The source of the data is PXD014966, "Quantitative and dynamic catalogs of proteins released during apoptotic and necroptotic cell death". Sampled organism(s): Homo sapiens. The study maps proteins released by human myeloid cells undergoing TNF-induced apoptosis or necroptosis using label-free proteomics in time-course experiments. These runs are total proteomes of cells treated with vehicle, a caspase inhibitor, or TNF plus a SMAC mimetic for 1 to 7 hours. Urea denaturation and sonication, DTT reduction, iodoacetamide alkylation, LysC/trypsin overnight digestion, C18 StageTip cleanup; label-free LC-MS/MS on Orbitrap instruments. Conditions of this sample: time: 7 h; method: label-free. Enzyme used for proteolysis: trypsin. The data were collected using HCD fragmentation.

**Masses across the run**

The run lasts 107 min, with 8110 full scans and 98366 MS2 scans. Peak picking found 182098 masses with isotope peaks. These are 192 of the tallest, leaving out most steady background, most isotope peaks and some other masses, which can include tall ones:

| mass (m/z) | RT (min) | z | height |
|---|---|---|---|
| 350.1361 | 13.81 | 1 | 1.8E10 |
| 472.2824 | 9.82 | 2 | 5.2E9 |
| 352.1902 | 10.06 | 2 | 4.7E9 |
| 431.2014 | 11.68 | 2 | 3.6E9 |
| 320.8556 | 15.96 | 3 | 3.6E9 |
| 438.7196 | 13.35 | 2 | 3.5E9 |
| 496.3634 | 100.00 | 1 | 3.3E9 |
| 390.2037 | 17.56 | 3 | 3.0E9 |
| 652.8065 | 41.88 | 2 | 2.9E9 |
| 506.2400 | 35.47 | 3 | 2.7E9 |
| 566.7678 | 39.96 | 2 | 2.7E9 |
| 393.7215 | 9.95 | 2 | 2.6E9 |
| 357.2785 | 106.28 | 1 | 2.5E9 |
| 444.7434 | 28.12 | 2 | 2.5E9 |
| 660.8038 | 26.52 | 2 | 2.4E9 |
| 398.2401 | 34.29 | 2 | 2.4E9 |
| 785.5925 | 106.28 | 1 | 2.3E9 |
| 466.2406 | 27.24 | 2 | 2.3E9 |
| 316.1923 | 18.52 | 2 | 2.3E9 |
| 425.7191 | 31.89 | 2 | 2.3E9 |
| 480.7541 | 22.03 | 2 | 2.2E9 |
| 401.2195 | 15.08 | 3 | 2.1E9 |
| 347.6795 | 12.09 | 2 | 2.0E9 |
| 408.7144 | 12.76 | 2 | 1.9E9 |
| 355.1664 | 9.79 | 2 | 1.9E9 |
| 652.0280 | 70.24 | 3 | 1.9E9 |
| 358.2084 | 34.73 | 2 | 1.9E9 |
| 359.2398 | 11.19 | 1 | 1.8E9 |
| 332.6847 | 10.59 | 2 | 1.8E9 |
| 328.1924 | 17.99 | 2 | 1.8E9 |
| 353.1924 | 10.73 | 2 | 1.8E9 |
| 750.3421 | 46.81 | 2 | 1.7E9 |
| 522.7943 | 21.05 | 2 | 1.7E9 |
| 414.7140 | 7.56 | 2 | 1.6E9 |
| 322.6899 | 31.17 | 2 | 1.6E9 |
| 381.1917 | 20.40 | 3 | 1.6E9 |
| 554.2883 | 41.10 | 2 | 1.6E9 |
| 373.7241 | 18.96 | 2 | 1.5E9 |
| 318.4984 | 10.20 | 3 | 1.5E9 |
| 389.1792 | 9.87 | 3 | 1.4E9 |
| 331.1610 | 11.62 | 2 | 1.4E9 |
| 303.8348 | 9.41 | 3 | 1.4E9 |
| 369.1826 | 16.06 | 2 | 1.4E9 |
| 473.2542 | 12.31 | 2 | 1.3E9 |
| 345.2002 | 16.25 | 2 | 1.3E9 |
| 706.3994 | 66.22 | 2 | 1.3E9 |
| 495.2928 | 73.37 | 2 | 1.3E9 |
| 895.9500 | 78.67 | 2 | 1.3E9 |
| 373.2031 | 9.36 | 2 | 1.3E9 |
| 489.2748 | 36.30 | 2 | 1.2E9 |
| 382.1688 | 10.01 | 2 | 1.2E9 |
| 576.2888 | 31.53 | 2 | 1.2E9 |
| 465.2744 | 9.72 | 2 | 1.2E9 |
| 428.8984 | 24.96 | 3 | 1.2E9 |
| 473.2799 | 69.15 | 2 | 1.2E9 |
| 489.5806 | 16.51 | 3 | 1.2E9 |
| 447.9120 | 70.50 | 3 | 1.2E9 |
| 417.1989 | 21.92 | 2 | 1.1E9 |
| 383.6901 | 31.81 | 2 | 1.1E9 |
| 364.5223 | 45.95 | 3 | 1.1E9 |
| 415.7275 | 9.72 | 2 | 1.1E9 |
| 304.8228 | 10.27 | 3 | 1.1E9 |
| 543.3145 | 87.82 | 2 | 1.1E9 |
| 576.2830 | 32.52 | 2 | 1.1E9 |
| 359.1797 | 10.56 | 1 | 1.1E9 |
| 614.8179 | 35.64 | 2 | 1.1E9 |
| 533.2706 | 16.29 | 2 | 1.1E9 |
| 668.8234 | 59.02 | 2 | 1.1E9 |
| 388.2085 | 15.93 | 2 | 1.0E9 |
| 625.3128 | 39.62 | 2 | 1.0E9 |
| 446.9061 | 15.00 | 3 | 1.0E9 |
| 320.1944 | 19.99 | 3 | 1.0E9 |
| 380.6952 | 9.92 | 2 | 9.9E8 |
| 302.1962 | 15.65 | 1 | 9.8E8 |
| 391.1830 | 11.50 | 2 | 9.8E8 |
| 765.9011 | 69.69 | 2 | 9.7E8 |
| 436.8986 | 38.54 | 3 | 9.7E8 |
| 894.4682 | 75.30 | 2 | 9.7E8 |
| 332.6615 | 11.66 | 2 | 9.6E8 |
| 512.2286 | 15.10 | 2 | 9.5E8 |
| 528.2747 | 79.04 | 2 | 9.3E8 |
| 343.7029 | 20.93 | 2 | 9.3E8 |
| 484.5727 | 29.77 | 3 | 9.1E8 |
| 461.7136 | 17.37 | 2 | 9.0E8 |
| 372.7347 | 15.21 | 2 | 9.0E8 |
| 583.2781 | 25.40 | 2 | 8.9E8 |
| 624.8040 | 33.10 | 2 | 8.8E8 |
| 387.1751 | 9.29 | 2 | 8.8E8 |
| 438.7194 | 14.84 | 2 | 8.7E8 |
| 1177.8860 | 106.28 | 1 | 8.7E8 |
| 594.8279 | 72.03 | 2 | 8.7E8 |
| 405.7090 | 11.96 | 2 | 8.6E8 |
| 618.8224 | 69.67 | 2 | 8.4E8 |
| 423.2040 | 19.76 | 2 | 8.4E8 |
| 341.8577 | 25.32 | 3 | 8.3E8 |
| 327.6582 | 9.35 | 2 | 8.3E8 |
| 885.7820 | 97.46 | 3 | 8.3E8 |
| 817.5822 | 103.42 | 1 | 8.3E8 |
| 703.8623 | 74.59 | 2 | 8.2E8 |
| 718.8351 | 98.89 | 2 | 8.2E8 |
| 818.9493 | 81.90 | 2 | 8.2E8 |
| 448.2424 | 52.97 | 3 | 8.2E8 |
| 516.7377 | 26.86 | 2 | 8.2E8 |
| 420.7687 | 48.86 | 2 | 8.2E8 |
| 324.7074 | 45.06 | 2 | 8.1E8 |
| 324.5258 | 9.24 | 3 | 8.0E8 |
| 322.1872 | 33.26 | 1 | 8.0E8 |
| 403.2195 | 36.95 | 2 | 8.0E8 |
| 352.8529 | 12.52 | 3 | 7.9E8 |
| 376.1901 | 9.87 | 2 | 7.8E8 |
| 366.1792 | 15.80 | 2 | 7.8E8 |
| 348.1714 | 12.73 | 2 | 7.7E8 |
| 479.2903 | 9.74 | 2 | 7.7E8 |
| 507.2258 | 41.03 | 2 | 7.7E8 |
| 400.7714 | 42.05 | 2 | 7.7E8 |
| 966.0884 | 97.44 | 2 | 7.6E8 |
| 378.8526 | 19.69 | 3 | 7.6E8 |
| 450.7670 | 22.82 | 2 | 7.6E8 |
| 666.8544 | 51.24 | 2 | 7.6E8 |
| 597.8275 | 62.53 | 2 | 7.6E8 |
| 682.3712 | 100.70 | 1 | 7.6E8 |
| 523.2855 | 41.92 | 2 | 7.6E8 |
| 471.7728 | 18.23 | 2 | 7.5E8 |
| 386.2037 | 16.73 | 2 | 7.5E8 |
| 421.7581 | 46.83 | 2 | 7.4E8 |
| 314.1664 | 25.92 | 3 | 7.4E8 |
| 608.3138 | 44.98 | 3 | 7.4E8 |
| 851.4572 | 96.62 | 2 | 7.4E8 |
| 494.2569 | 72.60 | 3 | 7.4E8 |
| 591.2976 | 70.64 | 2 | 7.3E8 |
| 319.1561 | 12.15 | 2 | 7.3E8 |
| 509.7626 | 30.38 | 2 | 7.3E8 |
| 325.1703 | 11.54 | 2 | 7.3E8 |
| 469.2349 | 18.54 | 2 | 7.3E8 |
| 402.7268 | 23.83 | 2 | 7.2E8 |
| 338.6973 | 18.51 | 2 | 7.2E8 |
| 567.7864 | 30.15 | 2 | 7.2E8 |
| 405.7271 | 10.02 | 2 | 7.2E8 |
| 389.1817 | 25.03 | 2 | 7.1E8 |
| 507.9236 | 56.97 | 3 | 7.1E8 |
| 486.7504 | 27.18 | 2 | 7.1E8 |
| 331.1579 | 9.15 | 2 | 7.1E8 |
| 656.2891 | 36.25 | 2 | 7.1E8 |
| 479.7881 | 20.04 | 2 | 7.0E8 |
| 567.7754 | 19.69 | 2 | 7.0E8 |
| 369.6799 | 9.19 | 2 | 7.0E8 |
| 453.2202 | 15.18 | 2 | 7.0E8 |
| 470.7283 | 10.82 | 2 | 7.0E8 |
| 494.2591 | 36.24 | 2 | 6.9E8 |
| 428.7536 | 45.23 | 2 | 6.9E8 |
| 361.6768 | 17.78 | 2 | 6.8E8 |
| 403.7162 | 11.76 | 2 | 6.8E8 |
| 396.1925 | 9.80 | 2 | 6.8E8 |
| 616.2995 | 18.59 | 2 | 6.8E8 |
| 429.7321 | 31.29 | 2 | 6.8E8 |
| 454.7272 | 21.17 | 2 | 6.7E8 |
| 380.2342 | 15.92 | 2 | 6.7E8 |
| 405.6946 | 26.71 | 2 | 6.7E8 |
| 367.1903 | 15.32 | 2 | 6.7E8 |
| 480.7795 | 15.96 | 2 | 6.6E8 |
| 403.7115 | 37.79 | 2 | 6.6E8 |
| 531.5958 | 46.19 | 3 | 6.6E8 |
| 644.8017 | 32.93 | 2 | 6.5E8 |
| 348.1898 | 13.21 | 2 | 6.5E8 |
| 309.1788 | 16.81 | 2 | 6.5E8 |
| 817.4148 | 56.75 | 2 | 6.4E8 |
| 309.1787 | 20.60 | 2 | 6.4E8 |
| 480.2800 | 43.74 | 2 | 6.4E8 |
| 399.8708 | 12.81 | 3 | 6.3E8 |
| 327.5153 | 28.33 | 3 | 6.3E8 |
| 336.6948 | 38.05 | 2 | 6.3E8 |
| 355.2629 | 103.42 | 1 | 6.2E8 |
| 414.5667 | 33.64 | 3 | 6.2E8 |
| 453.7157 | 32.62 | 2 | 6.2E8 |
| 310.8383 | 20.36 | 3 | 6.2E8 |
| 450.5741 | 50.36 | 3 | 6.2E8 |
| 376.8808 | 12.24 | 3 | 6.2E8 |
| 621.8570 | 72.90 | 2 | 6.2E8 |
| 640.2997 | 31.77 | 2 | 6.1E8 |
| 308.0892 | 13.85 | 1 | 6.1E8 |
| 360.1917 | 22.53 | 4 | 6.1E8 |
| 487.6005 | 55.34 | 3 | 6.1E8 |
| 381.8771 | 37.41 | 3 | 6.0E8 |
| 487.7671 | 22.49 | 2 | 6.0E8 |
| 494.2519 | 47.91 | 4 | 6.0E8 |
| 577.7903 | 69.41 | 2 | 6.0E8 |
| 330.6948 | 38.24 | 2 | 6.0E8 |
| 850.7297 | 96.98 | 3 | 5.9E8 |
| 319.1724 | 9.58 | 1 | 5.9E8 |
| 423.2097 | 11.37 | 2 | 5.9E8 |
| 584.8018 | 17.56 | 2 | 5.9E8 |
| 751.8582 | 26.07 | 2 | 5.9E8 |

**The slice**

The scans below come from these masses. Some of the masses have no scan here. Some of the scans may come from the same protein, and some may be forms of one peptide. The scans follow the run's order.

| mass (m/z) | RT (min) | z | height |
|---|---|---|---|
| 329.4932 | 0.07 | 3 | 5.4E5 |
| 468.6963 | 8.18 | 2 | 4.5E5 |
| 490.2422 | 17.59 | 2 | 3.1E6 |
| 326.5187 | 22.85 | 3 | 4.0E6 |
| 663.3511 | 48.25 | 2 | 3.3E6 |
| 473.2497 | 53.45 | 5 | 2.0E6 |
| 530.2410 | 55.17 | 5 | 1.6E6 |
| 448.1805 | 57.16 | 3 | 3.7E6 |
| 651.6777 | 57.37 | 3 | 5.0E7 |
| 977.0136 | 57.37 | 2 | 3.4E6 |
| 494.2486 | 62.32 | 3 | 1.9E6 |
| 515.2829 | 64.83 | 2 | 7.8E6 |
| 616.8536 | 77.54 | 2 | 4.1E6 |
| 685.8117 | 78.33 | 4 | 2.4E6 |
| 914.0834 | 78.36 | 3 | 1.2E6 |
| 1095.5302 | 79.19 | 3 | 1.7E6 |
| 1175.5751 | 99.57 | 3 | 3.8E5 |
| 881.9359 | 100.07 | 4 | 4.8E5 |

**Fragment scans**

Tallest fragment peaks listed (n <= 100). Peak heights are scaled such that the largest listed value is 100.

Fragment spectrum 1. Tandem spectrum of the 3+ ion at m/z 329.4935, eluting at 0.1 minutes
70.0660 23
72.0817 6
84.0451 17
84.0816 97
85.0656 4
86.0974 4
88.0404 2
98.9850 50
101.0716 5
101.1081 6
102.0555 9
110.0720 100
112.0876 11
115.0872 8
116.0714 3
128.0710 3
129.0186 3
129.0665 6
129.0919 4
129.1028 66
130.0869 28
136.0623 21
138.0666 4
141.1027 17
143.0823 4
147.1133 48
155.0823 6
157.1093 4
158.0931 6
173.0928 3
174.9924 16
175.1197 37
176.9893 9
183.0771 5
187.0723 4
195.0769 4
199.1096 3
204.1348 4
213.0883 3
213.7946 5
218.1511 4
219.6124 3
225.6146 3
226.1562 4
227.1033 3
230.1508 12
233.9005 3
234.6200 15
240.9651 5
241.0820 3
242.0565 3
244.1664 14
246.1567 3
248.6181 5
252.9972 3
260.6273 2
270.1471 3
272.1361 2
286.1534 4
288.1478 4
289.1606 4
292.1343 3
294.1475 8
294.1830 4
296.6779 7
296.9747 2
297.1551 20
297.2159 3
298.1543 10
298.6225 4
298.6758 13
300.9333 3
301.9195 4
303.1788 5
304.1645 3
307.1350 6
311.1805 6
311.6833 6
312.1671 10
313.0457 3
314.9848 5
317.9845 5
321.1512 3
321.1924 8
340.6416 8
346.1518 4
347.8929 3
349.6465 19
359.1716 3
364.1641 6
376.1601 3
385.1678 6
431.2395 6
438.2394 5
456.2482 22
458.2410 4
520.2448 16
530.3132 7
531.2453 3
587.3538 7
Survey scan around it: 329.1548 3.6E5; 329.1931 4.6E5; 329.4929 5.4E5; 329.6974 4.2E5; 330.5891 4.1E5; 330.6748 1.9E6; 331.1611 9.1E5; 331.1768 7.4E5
Explained peaks:
84.08	imm. K-NH3
88.04	imm. D
101.11	imm. K
110.07	imm. H
112.09	imm. R-NH3
129.10	y1-H2O
130.09	y1-NH3
147.11	y1
218.15	y2
248.62	b4^2
292.13	b5^2
340.64	b6-H2O^2
349.65	b6^2
359.17	b3
376.16	b7-H2O^2
385.17	b7^2
Candidates: {"SRDHSDAAK": "85%"}
Source protein: Cyclin-L1 (CCNL1, Q9UK58)

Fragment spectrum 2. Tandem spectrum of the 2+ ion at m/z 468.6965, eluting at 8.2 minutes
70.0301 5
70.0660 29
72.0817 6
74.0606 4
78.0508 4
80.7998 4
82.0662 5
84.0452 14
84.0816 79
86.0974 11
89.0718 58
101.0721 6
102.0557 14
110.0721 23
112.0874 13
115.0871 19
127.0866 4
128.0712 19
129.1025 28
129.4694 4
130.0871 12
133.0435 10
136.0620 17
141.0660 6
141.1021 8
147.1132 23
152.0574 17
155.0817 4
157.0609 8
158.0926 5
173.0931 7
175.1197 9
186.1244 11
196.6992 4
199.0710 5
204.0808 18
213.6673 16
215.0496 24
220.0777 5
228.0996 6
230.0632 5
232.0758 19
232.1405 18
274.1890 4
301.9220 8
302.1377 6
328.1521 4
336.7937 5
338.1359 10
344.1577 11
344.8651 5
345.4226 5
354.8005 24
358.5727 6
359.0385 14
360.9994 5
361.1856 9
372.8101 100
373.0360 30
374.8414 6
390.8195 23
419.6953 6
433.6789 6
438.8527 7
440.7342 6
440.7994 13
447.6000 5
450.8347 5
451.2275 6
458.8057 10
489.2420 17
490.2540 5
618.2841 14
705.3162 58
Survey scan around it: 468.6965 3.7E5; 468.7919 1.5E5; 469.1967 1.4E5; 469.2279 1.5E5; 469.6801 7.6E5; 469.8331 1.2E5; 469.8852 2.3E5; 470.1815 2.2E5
Explained peaks:
84.05	imm. E-H2O
101.07	imm. Q
102.06	imm. E
112.09	imm. R-NH3
133.04	imm. C(cam)
158.09	y1-NH3
175.12	y1
204.08	a2
232.08	b2
232.14	y2
344.16	y3-NH3
361.19	y3
489.24	y4
618.28	y5
705.32	y6
Candidates: {"AC[Carbamidomethyl]SEQEGR": "99%"}
Source protein: Syntaxin-16 (STX16, O14662)

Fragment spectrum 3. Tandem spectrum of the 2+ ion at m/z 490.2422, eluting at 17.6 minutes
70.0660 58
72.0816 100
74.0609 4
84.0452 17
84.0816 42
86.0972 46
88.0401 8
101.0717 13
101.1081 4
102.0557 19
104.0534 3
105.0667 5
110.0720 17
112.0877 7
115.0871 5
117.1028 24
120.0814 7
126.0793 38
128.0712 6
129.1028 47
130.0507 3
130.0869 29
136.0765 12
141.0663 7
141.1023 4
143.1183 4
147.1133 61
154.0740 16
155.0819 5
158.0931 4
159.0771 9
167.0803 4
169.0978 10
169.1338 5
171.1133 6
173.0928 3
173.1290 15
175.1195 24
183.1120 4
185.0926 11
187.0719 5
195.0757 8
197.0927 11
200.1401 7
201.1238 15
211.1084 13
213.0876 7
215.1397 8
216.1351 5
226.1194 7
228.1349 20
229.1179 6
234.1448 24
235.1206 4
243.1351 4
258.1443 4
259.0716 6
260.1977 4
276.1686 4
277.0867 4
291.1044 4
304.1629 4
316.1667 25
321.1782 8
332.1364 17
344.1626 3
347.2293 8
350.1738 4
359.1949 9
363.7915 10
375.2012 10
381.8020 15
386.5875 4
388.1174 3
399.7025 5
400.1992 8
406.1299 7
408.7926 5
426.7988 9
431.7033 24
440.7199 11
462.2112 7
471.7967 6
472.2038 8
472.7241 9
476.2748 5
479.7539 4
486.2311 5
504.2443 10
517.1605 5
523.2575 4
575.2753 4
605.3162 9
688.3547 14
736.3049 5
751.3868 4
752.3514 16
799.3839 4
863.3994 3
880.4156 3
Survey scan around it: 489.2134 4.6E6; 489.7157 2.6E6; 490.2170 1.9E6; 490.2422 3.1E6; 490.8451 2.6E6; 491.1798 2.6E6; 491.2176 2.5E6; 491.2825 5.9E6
Explained peaks:
72.08	imm. V
84.05	imm. E-H2O
84.08	imm. K-NH3
86.10	imm. L/I
101.07	imm. Q
101.11	imm. K
102.06	imm. E
104.05	imm. M
129.10	y1-H2O
130.09	y1-NH3
147.11	y1
200.14	a2
211.11	b2-NH3
216.14	y2-H2O
228.13	b2
234.14	y2
347.23	y3
388.12	int(M[Oxidation]EE-H2O)
406.13	int(M[Oxidation]EE)
431.70	y7-H2O^2
476.27	y4
605.32	y5
688.35	y6-CH4SO
752.35	y6
880.42	y7
Candidates: {"VQM[Oxidation]EELSK": "99%"}
Source protein: Plectin (PLEC, Q15149)

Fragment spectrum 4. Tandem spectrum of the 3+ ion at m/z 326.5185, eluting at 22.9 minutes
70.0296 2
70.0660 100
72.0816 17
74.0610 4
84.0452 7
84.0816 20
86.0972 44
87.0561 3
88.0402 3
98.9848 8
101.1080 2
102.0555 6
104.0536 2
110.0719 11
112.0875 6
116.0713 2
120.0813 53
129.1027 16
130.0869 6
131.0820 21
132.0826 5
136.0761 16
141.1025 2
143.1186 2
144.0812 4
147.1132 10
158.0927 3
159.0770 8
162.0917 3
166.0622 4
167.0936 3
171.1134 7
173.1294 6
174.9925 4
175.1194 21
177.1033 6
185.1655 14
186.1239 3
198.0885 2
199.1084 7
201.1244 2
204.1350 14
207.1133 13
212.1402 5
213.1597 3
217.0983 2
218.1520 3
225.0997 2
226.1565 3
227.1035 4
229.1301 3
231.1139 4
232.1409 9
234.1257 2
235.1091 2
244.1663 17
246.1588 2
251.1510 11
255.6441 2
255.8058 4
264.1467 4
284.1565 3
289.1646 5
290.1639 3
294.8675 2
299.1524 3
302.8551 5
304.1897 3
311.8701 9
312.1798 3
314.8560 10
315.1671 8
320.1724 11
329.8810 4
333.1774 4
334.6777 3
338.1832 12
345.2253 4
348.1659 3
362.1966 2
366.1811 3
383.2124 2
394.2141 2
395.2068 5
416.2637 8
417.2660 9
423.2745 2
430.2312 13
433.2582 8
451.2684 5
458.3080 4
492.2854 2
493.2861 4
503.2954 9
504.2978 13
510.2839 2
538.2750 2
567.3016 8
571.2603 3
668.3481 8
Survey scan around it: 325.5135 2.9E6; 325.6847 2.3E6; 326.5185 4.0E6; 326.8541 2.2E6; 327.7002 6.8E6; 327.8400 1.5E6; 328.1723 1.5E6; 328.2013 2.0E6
Explained peaks:
70.07	imm. P
74.06	y1^2
84.05	imm. E-H2O
84.08	imm. K-NH3
86.10	imm. L/I
101.11	imm. K
102.06	imm. E
110.07	imm. H
129.10	y1-H2O
130.09	y1-NH3
147.11	y1
167.09	y3^2
186.12	y2-H2O
204.14	y2
251.15	b2
264.15	y5^2
315.17	y3-H2O
320.17	b3-H2O
333.18	y3
338.18	b3
423.27	a4
430.23	y4
433.26	b4-H2O
451.27	b4
Candidates: {"IHSLPPEGK": "99%"}
Source protein: Cytochrome c oxidase subunit 8A, mitochondrial (COX8A, P10176)

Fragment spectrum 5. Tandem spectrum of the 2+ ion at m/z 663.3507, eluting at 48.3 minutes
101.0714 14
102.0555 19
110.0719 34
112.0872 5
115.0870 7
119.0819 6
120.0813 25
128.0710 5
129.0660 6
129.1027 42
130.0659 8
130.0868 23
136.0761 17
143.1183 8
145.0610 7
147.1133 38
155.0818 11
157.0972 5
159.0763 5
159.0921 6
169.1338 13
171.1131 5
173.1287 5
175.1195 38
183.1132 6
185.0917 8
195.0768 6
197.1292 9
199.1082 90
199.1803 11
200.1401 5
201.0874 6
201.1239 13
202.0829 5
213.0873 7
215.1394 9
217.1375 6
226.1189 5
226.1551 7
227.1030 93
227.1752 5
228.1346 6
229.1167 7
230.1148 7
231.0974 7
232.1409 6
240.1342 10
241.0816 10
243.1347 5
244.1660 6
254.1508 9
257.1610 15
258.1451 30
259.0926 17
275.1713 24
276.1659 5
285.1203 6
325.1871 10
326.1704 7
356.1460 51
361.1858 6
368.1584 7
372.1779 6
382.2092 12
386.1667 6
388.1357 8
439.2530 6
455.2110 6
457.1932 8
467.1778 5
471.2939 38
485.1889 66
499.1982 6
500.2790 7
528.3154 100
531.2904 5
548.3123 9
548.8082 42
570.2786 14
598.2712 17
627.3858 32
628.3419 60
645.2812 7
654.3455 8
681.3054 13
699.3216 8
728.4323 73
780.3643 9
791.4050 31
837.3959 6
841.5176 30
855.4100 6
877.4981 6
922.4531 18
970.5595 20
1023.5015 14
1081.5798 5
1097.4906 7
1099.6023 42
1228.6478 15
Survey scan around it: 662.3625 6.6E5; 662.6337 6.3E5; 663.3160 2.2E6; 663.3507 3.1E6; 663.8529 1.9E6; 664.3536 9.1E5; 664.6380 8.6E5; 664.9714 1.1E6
Explained peaks:
101.07	imm. Q
102.06	imm. E
129.10	y1-H2O
130.09	y1-NH3
147.11	y1
155.08	int(GP)
157.10	int(VG)
169.13	int(PV-CO)
173.13	int(TV-CO)
183.11	int(TV-H2O)
197.13	int(PV)
199.11	a2
200.14	int(VQ-CO)
201.12	int(TV)
215.14	int(IT)
227.10	b2
228.13	int(VQ)
231.10	int(EE-CO)
241.08	int(EE-H2O)
243.13	int(EI)
254.15	int(VGP)
257.16	y2-H2O
258.15	y2-NH3
259.09	int(EE)
275.17	y2
325.19	int(PVQ)
356.15	b3
372.18	int(EEI)
382.21	int(GPVQ)
388.14	int(EEE)
457.19	a4
467.18	b4-H2O
471.29	y4
485.19	b4
528.32	y5
570.28	a5
598.27	b5
627.39	y6
654.35	precursor-H2O^2
681.31	b6-H2O
699.32	b6
728.43	y7
837.40	b8-H2O
841.52	y8
855.41	b8
970.56	y9
1099.60	y10
1228.65	y11
Candidates: {"PEEEITVGPVQK": "99%"}
Source protein: Coatomer subunit beta (COPB1, P53618)

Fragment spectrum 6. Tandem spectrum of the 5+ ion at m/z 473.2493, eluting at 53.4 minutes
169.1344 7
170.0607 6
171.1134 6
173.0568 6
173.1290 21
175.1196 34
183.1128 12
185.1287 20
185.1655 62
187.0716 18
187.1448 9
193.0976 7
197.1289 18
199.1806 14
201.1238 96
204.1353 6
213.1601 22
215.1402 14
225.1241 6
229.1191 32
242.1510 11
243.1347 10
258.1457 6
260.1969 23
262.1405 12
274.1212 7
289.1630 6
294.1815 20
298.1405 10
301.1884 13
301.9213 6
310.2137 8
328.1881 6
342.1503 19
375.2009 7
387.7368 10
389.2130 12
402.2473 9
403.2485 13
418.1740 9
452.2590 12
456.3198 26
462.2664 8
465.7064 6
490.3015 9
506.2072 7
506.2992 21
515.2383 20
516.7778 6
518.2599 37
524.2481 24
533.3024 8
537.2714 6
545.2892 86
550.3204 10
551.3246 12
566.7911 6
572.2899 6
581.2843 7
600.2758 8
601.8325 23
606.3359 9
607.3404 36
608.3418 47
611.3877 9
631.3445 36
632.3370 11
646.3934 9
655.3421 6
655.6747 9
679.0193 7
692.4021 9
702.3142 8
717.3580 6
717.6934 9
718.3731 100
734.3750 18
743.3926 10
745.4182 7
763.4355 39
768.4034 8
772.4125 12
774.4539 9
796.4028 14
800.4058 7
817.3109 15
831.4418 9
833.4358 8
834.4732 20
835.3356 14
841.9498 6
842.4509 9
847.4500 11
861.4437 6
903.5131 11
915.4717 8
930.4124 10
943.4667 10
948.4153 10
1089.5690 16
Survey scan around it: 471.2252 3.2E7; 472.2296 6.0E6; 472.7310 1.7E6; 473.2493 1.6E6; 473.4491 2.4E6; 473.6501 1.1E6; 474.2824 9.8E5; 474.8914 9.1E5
Explained peaks:
185.17	a2
197.13	y3^2
213.16	b2
294.18	y2
328.19	b3
387.74	y6^2
452.26	y7^2
490.30	y4
515.24	b10-H2O^2
516.78	y8^2
524.25	b10^2
545.29	y9^2
601.83	y10^2
655.34	y17^3
655.67	y17^3 M+1
679.02	y18^3
717.36	y19^3
717.69	y19^3 M+1
774.45	y6
833.44	y14-NH3^2
841.95	y14^2
842.45	y14^2 M+1
903.51	y7
1089.57	y9
Candidates: {"VLDASGHHETLIGEEQRPVFK": "99%"}
Source protein: KICSTOR complex protein ITFG2 (ITFG2, Q969R8)

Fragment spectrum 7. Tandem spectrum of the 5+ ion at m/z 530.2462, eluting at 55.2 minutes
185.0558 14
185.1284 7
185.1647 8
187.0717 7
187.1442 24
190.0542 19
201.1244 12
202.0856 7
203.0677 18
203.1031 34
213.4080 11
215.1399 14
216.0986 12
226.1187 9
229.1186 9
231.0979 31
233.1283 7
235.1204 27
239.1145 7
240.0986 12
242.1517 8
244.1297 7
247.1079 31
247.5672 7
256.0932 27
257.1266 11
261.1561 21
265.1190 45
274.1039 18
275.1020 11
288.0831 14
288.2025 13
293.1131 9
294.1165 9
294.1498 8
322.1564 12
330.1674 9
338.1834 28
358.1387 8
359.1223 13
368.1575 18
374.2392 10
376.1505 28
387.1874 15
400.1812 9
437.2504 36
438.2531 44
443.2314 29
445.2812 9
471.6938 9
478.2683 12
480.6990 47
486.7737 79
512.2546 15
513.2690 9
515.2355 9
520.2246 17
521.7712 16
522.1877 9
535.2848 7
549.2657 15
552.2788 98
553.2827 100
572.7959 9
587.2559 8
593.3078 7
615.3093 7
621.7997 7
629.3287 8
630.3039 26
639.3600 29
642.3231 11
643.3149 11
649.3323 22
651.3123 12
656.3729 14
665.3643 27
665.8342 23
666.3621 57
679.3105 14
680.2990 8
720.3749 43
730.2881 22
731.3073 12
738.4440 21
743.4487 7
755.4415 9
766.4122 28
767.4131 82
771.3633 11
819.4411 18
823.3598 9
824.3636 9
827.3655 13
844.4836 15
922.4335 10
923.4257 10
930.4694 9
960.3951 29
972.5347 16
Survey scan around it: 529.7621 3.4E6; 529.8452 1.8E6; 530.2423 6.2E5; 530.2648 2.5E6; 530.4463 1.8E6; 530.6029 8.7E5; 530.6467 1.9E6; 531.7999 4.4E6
Explained peaks: nothing assigned
Candidates: unassigned

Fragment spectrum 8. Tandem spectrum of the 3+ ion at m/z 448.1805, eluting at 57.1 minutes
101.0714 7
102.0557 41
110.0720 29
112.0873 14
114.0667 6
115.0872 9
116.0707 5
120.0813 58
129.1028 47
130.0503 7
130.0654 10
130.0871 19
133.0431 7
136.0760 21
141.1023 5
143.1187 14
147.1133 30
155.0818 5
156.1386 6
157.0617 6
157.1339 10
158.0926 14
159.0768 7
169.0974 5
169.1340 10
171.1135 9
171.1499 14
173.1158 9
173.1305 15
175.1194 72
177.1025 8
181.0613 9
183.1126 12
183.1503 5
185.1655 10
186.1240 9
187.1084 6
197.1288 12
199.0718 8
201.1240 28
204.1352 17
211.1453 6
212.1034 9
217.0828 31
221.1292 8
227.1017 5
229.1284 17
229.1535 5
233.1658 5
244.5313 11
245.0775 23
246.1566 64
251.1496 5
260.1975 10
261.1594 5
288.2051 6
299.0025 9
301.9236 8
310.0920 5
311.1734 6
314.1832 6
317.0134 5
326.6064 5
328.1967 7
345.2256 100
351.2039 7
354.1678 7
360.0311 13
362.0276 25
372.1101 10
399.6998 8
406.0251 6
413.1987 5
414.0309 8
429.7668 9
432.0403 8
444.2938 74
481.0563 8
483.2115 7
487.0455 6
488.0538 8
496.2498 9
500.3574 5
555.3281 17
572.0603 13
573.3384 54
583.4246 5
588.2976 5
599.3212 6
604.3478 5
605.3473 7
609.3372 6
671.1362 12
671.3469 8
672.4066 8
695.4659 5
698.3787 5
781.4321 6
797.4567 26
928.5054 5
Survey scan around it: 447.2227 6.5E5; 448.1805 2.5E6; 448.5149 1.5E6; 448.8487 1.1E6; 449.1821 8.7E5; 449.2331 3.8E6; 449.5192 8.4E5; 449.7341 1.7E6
Explained peaks:
102.06	imm. E
112.09	imm. R-NH3
133.04	imm. C(cam)
158.09	y1-NH3
173.12	y3^2
175.12	y1
229.13	y2-NH3
246.16	y2
328.20	y3-NH3
345.23	y3
444.29	y4
555.33	y5-H2O
572.06	b4
573.34	y5
671.14	b5
672.41	y6
Candidates: {"DEC[Carbamidomethyl]NVVEVVAR plus an iron(III) ion in place of three protons (+52.911 Da), site not determined": "90%"}
Source protein: Nucleoplasmin-3 (NPM3, O75607)

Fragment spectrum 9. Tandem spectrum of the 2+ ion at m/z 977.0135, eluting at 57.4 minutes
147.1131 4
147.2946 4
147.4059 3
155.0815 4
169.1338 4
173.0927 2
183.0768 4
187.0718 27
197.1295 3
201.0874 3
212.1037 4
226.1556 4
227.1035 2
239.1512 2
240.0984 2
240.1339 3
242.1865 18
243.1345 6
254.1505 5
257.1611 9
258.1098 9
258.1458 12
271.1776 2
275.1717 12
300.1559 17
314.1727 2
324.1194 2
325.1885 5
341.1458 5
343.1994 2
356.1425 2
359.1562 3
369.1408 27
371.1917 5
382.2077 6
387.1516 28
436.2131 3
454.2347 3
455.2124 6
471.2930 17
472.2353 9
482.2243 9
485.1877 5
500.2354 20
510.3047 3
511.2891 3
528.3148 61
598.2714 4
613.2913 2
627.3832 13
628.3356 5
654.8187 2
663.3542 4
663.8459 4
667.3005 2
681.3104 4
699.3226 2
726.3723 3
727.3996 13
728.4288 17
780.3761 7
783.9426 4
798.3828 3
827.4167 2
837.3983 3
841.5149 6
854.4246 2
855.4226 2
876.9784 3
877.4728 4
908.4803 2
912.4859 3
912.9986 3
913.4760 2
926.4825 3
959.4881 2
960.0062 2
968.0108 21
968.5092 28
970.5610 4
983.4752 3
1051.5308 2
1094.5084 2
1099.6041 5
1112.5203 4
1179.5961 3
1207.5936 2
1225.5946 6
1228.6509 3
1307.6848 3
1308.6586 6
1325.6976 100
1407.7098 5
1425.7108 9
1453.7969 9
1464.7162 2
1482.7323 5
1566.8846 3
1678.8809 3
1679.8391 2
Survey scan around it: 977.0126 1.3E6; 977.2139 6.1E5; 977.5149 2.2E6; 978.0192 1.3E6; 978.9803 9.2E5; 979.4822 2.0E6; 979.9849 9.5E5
Relative to scan 5, this peptide measures about 627.33 Da heavier. The peaks in common include scan 5's y4, y5, y6, y7, y8, y9, y10 and y11. Moved by the same mass: that scan's b2 to 854.42 (b8 here), b3 to 983.48 (b9 here), b4 to 1112.52 (b10 here), b5 to 1225.59 (b11 here), b8 to 1482.73 (b14 here).
Explained peaks:
147.11	y1
155.08	int(GP)
169.13	int(PV-CO)
173.09	a2
183.08	b2-H2O
187.07	int(GE)
197.13	int(PV)
201.09	b2
226.16	int(KP)
227.10	int(PE)
240.10	b3-H2O
242.19	int(LK)
243.13	int(EL)
254.15	int(VGP)
257.16	y2-H2O
258.11	b3
258.15	y2-NH3
275.17	y2
300.16	int(GEL)
325.19	int(PVQ)
359.16	a4
369.14	b4-H2O
371.19	int(AGEL)
382.21	int(GPVQ)
387.15	b4
471.29	y4
482.22	b5-H2O
485.19	int(PEEE)
500.24	b5
511.29	y5-NH3
528.31	y5
598.27	int(PEEEI)
627.38	y6
628.34	b6
654.82	b12-H2O^2
663.35	y12^2
699.32	int(PEEEIT)
727.40	y13^2
728.43	y7
783.94	y14^2
837.40	b8-NH3
841.51	y8
854.42	b8
855.42	b8 M+1
876.98	y16^2
877.47	y16^2 M+1
912.49	y17^2
968.01	precursor-H2O^2
968.51	precursor-NH3^2
970.56	y9
983.48	b9
1094.51	b10-H2O
1099.60	y10
1112.52	b10
1207.59	b11-H2O
1225.59	b11
1228.65	y11
1307.68	y12-H2O
1308.66	y12-NH3
1325.70	y12
1407.71	b13-H2O
1425.71	b13
1453.80	y13
1464.72	b14-H2O
1482.73	b14
1566.88	y14
1678.88	b16
Candidates: {"EAGELKPEEEITVGPVQK": "99%"}
Source protein: Coatomer subunit beta (COPB1, P53618)

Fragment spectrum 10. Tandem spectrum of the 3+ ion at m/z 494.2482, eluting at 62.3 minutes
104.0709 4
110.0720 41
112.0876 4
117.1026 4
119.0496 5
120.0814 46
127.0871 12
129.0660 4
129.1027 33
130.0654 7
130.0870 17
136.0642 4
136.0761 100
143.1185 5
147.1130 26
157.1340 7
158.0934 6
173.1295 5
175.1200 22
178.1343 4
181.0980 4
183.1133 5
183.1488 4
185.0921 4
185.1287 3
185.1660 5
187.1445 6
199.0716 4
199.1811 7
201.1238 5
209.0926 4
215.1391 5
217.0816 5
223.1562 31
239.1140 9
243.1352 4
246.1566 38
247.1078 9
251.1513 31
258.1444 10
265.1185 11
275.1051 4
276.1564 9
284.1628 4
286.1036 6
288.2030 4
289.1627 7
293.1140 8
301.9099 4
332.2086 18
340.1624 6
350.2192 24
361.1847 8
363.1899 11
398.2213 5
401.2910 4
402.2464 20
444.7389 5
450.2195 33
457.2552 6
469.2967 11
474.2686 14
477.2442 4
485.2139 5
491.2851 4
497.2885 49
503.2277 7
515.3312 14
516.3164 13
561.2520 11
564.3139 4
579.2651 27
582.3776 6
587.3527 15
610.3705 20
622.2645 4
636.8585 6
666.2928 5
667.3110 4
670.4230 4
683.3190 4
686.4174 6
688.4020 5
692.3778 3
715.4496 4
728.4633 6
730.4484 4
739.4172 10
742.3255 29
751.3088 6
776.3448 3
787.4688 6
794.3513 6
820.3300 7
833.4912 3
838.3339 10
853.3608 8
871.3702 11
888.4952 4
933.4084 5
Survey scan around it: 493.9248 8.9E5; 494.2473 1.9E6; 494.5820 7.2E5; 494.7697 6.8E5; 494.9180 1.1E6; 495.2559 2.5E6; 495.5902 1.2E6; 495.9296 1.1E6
Explained peaks:
110.07	imm. H
120.08	imm. F
129.10	y1-H2O
130.09	y1-NH3
136.08	imm. Y
147.11	y1
199.07	int(ES-H2O)
215.14	int(LE-CO)
217.08	int(ES)
223.16	a2
243.14	int(LE)
251.15	b2
258.14	y2-H2O
265.12	int(EY-CO)
275.11	int(EY-H2O)
276.16	y2
293.11	int(EY)
332.21	b3-H2O
350.22	b3
363.19	y3
450.22	y4
469.30	a4
497.29	b4
561.25	y5-H2O
579.27	y5
582.38	a5
610.37	b5
739.42	b6
742.33	y6
853.36	y7-H2O
871.37	y7
Candidates: {"HIVFLEYESSEK": "99%"}
Source protein: Phosphatidylinositol-3,5-bisphosphate 3-phosphatase MTMR14 (MTMR14, Q8NCE2)

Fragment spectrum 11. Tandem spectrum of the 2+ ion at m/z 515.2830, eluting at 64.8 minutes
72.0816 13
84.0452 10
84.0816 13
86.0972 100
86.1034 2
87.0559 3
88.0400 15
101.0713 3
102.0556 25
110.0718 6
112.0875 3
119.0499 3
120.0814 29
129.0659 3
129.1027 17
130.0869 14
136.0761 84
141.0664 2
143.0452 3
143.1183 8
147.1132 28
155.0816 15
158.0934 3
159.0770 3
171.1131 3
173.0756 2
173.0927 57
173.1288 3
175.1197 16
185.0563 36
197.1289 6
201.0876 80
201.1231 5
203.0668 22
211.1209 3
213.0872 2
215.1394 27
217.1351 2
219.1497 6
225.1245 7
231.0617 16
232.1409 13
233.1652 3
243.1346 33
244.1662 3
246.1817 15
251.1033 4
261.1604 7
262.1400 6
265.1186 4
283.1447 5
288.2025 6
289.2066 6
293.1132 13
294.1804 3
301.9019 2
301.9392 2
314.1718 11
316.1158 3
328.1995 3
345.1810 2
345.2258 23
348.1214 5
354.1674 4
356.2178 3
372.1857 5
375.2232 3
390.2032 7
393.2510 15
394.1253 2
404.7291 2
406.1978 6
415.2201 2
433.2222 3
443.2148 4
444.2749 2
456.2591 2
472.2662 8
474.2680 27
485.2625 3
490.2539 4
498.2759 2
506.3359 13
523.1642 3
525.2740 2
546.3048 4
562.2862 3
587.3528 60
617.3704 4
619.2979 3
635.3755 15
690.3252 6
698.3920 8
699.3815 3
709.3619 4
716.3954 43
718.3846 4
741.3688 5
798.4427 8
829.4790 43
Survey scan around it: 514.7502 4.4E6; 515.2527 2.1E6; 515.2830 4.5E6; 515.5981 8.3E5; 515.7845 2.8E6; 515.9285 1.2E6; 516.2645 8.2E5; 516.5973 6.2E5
Explained peaks:
84.05	imm. E-H2O
86.10	imm. L/I
102.06	imm. E
112.09	imm. R-NH3
143.12	int(LG-CO)
158.09	y1-NH3
171.11	int(LG)
173.09	a2
175.12	y1
201.09	b2
215.14	int(EL-CO)
225.12	int(EL-H2O)
232.14	y2
243.13	int(EL)
294.18	y5^2
314.17	b3
328.20	y3-NH3
345.23	y3
356.22	int(LEL)
415.22	a4
443.21	b4
456.26	y4-H2O
474.27	y4
485.26	int(ELEL)
587.35	y5
698.39	y6-H2O
716.40	y6
829.48	y7
Candidates: {"AELELELGR": "99%"}
Source protein: Plectin (PLEC, Q15149)
Probably mixed in: DDYEIFVK (2+, m/z 514.75): y1 147.11, b2 231.06, y2 246.18, y3 393.25, b3 394.13, y4 506.34, y5 635.38, y6 798.44

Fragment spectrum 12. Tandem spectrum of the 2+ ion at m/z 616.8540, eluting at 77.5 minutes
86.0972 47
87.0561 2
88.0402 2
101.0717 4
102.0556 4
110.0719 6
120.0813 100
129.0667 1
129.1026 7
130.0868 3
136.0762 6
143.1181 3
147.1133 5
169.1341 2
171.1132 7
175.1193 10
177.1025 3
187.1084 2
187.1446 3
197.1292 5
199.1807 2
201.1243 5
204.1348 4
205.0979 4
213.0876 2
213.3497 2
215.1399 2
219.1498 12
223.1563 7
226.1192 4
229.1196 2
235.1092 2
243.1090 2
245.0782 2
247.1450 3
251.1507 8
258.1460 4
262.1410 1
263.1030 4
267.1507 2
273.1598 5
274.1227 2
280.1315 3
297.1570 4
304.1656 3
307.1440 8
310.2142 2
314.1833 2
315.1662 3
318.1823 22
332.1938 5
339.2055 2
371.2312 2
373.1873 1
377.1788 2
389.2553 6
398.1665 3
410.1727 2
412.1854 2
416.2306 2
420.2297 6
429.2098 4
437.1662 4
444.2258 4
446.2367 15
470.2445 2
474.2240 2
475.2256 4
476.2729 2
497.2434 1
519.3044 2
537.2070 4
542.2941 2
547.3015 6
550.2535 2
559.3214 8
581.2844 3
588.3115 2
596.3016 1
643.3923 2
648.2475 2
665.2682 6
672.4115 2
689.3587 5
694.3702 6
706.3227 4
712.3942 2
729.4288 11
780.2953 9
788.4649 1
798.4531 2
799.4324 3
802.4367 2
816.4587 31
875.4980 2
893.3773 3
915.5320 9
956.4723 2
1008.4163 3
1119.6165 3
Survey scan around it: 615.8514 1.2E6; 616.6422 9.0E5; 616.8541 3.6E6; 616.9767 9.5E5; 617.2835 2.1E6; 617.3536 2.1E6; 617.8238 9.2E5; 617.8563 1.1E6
Explained peaks:
86.10	imm. L/I
87.06	imm. N
101.07	imm. Q
120.08	imm. F
129.10	y1-H2O
130.09	y1-NH3
143.12	a2
147.11	y1
171.11	b2
177.10	int(GF-CO)
187.11	y2-NH3
204.13	y2
205.10	int(GF)
219.15	int(FV-CO)
243.11	int(NQ)
247.15	int(FV)
258.15	int(SGL)
304.17	int(GFV)
314.18	y3-H2O
315.17	y3-NH3
318.18	b3
332.19	y3
371.23	int(SGLI)
429.21	y4-NH3
446.24	y4
542.29	y5-NH3
559.32	y5
672.41	y6
712.39	y7-NH3
729.43	y7
798.45	y8-H2O
799.43	y8-NH3
816.46	y8
915.53	y9
1119.62	y11
Candidates: {"LGFVSGLINQGK": "99%"}
Source protein: V-type proton ATPase 116 kDa subunit a 2 (ATP6V0A2, Q9Y487)
Probably mixed in: HIPGAAFFDIDQC[Carbamidomethyl]SDR (3+, m/z 616.95): y1 175.12, b2 251.15, y3 377.18, y4 537.21, b6 547.30, y5 665.27, b7 694.37, y6 780.30, y7 893.38

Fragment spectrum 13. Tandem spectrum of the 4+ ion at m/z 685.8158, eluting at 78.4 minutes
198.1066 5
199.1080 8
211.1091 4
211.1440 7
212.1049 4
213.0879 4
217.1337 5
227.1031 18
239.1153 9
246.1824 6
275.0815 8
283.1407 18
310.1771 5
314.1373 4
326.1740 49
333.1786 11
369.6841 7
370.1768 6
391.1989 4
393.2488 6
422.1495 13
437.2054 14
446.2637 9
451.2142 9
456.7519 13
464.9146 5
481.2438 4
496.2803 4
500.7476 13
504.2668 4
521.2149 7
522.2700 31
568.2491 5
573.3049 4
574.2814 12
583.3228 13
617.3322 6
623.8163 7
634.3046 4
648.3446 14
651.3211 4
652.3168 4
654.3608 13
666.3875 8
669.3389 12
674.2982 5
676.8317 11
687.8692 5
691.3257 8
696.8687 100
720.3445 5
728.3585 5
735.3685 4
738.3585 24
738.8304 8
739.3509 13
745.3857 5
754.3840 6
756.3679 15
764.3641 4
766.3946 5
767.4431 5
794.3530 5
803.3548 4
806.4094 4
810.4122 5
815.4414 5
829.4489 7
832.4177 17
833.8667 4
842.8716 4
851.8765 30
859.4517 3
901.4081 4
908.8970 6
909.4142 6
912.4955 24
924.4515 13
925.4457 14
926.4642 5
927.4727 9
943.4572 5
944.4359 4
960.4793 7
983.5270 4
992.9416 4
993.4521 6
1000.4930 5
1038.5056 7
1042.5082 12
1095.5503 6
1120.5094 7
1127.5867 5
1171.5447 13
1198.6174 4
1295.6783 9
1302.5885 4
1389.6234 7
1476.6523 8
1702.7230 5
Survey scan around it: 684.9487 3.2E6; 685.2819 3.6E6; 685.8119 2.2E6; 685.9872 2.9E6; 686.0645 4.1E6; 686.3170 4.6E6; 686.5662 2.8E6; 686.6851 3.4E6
Explained peaks:
212.10	b4^2
239.12	b2
283.14	int(PAN)
314.14	int(PES)
333.18	y3
369.68	b7-H2O^2
370.18	int(SPAN)
446.26	y4
504.27	b5-H2O
522.27	b5
568.25	y15^3
583.32	y5
651.32	b6-H2O
654.36	y6
669.34	b6
738.36	b7-H2O
738.83	y13^2
756.37	b7
767.44	y7
794.35	y14-H2O^2
803.35	y14^2
842.87	y15-H2O^2
851.88	y15^2
908.90	y16^2
924.45	b9
927.47	y8
992.94	y18^2
993.45	y18^2 M+1
1038.51	b10
1042.51	y9
1171.54	y10
1302.59	y11
1389.62	y12
1476.65	y13
Candidates: {"HTSPVFSPANPESSMEDC[Carbamidomethyl]LAHLGEK": "99%"}
Source protein: Bcl-2-like protein 13 (BCL2L13, Q9BXK5)

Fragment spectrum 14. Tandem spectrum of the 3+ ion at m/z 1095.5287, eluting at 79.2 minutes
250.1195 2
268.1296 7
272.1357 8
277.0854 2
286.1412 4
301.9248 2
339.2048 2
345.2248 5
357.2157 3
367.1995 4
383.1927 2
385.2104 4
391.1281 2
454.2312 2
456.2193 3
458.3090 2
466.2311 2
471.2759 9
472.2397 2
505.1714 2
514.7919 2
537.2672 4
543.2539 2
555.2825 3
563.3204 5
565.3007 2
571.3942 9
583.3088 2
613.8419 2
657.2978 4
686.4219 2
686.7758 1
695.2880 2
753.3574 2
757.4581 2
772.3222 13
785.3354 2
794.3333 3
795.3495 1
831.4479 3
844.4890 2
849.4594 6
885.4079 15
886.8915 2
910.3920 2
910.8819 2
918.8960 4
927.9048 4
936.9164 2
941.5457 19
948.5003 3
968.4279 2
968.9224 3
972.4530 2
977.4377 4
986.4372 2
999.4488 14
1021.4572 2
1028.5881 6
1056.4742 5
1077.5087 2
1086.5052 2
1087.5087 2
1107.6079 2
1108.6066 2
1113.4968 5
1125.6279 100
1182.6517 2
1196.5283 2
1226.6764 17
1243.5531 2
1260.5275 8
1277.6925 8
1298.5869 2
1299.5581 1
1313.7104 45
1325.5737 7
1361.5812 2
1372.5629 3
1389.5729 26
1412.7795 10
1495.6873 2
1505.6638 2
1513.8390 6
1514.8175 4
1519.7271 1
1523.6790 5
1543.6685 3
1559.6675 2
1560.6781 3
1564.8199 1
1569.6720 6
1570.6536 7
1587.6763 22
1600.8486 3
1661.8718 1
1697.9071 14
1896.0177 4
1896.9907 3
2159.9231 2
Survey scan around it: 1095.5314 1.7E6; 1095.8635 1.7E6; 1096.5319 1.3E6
Explained peaks:
268.13	int(TPS-H2O)
272.14	b2
277.09	int(M[Oxidation]E)
286.14	int(TPS)
345.22	y3
383.19	int(PTPS)
385.21	int(PSTV)
391.13	int(GGM[Oxidation]E)
456.22	b4
458.31	y4
471.28	y9^2
472.24	int(PSTVS)
514.79	y10^2
543.25	b5
563.32	y11^2
571.39	y5
583.31	int(PTPSTV)
613.84	y12^2
657.30	b6
686.42	y6
686.78	b13-NH3^2
695.29	b13^2
757.46	y7
772.32	b7
785.34	b15-H2O^2
794.33	b15^2
844.49	y8
849.46	y17^2
885.41	b8
927.90	b18-H2O^2
936.92	b18^2
941.55	y9
948.50	y19^2
977.44	b19-H2O^2
986.44	b19^2
999.45	b9
1028.59	y10
1056.47	b10
1107.61	y11-H2O
1108.61	y11-NH3
1113.50	b11
1125.63	y11
1196.53	b12-CH4SO
1226.68	y12
1260.53	b12
1313.71	y13
1325.57	b13-CH4SO
1361.58	a13
1389.57	b13
1412.78	y14
1513.84	y15
1523.68	b15-CH4SO
1569.67	b15-H2O
1570.65	b15-NH3
1587.68	b15
1600.85	y16
1697.91	y17
1896.02	y19
Candidates: {"RDPSSNDINGGM[Oxidation]EPTPSTVSTPSPSADLLGLR": "99%"}
Source protein: AP-2 complex subunit alpha-1 (AP2A1, O95782)

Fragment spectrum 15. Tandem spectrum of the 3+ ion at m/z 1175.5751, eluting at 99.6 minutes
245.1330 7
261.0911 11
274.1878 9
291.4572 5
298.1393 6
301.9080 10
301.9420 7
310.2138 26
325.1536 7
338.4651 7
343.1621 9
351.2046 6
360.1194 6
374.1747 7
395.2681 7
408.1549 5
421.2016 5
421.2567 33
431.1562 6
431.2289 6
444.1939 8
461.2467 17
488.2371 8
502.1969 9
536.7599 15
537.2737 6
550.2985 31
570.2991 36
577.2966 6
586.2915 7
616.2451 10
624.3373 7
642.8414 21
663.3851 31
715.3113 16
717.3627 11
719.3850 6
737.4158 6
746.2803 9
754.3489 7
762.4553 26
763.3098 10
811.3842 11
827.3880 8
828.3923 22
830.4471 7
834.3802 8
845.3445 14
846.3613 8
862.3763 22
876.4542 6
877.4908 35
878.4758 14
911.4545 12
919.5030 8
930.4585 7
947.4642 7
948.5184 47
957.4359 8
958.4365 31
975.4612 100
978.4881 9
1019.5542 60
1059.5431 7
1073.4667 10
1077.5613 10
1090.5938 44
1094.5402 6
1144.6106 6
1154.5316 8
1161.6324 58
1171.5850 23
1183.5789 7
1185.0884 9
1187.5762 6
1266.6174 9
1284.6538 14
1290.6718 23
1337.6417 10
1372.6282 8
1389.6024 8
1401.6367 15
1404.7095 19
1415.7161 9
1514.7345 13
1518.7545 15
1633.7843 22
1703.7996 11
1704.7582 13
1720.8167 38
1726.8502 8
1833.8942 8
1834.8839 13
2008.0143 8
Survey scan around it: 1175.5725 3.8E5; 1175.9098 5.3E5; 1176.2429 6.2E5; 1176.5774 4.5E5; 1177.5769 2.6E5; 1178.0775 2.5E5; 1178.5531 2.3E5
Explained peaks:
245.13	b2
261.09	int(ME)
274.19	y2
310.21	int(VIP)
343.16	int(EAAA)
374.17	int(LME)
421.26	y3
431.16	int(SDNN)
502.20	int(PDM[Oxidation]AA)
550.30	y4
570.30	int(PVLME)
616.25	int(PDM[Oxidation]AAN)
663.39	y5
717.36	int(PVLMEF)
746.28	b7-NH3
762.46	y6
763.31	b7
834.38	a8
845.34	b8-NH3
862.38	b8
877.49	y7
947.46	a9
948.52	y8
958.44	b9-NH3
975.46	b9
1019.55	y9
1090.59	y10
1144.61	y11-NH3
1161.63	y11
1171.59	b11
1266.62	y23-H2O^2
1284.65	b12
1290.67	y12
1404.71	y13
1415.72	b13
1518.75	y14
1633.78	y15
1703.80	y16-NH3
1720.82	y16
1833.89	y17
1834.88	y17 M+1
Candidates: {"FPDM[Oxidation]AANVIPVLMEFLSDNNEAAAADVLEFVR": "99%"}
Source protein: Coatomer subunit beta (COPB1, P53618)

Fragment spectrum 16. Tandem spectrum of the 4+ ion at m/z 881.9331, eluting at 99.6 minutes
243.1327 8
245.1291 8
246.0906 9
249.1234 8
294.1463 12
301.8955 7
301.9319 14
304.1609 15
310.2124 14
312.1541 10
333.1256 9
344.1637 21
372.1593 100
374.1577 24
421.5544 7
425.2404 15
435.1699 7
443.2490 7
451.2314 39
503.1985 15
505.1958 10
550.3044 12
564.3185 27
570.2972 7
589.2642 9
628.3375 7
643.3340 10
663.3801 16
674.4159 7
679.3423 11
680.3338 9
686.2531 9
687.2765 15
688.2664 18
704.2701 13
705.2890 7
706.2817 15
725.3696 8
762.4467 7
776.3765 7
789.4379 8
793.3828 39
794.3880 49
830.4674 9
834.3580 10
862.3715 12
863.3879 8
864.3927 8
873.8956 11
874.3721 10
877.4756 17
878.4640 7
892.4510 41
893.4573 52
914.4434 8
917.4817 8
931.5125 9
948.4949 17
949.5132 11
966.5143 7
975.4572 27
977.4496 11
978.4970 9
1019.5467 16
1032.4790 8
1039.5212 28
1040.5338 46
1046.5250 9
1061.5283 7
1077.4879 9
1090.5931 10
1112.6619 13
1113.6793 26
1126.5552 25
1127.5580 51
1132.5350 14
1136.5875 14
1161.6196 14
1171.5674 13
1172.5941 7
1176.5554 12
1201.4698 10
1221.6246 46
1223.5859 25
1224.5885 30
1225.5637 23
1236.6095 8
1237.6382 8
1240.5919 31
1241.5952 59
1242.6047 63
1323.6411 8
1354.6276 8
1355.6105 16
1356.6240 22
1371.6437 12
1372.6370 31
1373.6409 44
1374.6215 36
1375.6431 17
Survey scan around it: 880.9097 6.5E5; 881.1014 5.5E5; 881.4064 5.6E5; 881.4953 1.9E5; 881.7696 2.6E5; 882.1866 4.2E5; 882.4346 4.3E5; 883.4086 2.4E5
The same neutral mass as scan 15, in a different charge state and at about the same time. Recurring here: scan 15's b11, y4, y5, y6, y7, y9, y10 and y11.
Explained peaks:
245.13	b2
550.30	y4
663.38	y5
762.45	y6
862.37	b8
877.48	y7
975.46	b9
1019.55	y9
1090.59	y10
1161.62	y11
1171.57	b11
1323.64	y24-NH3^2
Candidates: {"FPDM[Oxidation]AANVIPVLMEFLSDNNEAAAADVLEFVR": "90%"}
Source protein: Coatomer subunit beta (COPB1, P53618)

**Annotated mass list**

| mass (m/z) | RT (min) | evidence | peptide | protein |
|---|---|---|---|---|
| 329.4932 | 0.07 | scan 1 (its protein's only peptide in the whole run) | SRDHSDAAK | CCNL1 (rests on one peptide) |
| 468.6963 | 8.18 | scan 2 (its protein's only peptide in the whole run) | AC[Carbamidomethyl]SEQEGR | STX16 (rests on one peptide) |
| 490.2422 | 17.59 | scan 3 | VQM[Oxidation]EELSK | PLEC |
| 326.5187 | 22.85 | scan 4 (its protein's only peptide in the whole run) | IHSLPPEGK | COX8A (rests on one peptide) |
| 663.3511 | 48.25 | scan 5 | PEEEITVGPVQK | COPB1 |
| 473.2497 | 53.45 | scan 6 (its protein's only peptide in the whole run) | VLDASGHHETLIGEEQRPVFK | ITFG2 (rests on one peptide) |
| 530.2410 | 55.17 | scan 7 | unknown | - |
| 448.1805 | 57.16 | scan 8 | DEC[Carbamidomethyl]NVVEVVAR, carrying an iron(III) ion in place of three protons (+52.911 Da) at an undetermined site | NPM3 |
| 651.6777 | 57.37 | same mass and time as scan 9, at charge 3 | EAGELKPEEEITVGPVQK | COPB1 |
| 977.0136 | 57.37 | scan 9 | EAGELKPEEEITVGPVQK | COPB1 |
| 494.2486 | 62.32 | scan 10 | HIVFLEYESSEK | MTMR14 |
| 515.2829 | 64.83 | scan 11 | AELELELGR | PLEC |
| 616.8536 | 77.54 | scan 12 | LGFVSGLINQGK | ATP6V0A2 |
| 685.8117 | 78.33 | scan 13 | HTSPVFSPANPESSMEDC[Carbamidomethyl]LAHLGEK | BCL2L13 |
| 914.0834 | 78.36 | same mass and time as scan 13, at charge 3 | HTSPVFSPANPESSMEDC[Carbamidomethyl]LAHLGEK | BCL2L13 |
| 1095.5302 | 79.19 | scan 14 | RDPSSNDINGGM[Oxidation]EPTPSTVSTPSPSADLLGLR | AP2A1 |
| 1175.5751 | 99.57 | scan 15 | FPDM[Oxidation]AANVIPVLMEFLSDNNEAAAADVLEFVR | COPB1 |
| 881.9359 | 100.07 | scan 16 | FPDM[Oxidation]AANVIPVLMEFLSDNNEAAAADVLEFVR | COPB1 |

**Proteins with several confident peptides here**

- Scans 3 and 11: 2 peptides of Plectin (PLEC, Q15149). These scans cover residues 2079-2087 and 2372-2379 of its 4684 residues.
- Scans 5, 9, 15 and 16: 3 peptides of Coatomer subunit beta (COPB1, P53618). These scans cover residues 394-425 and 496-513 of its 953 residues.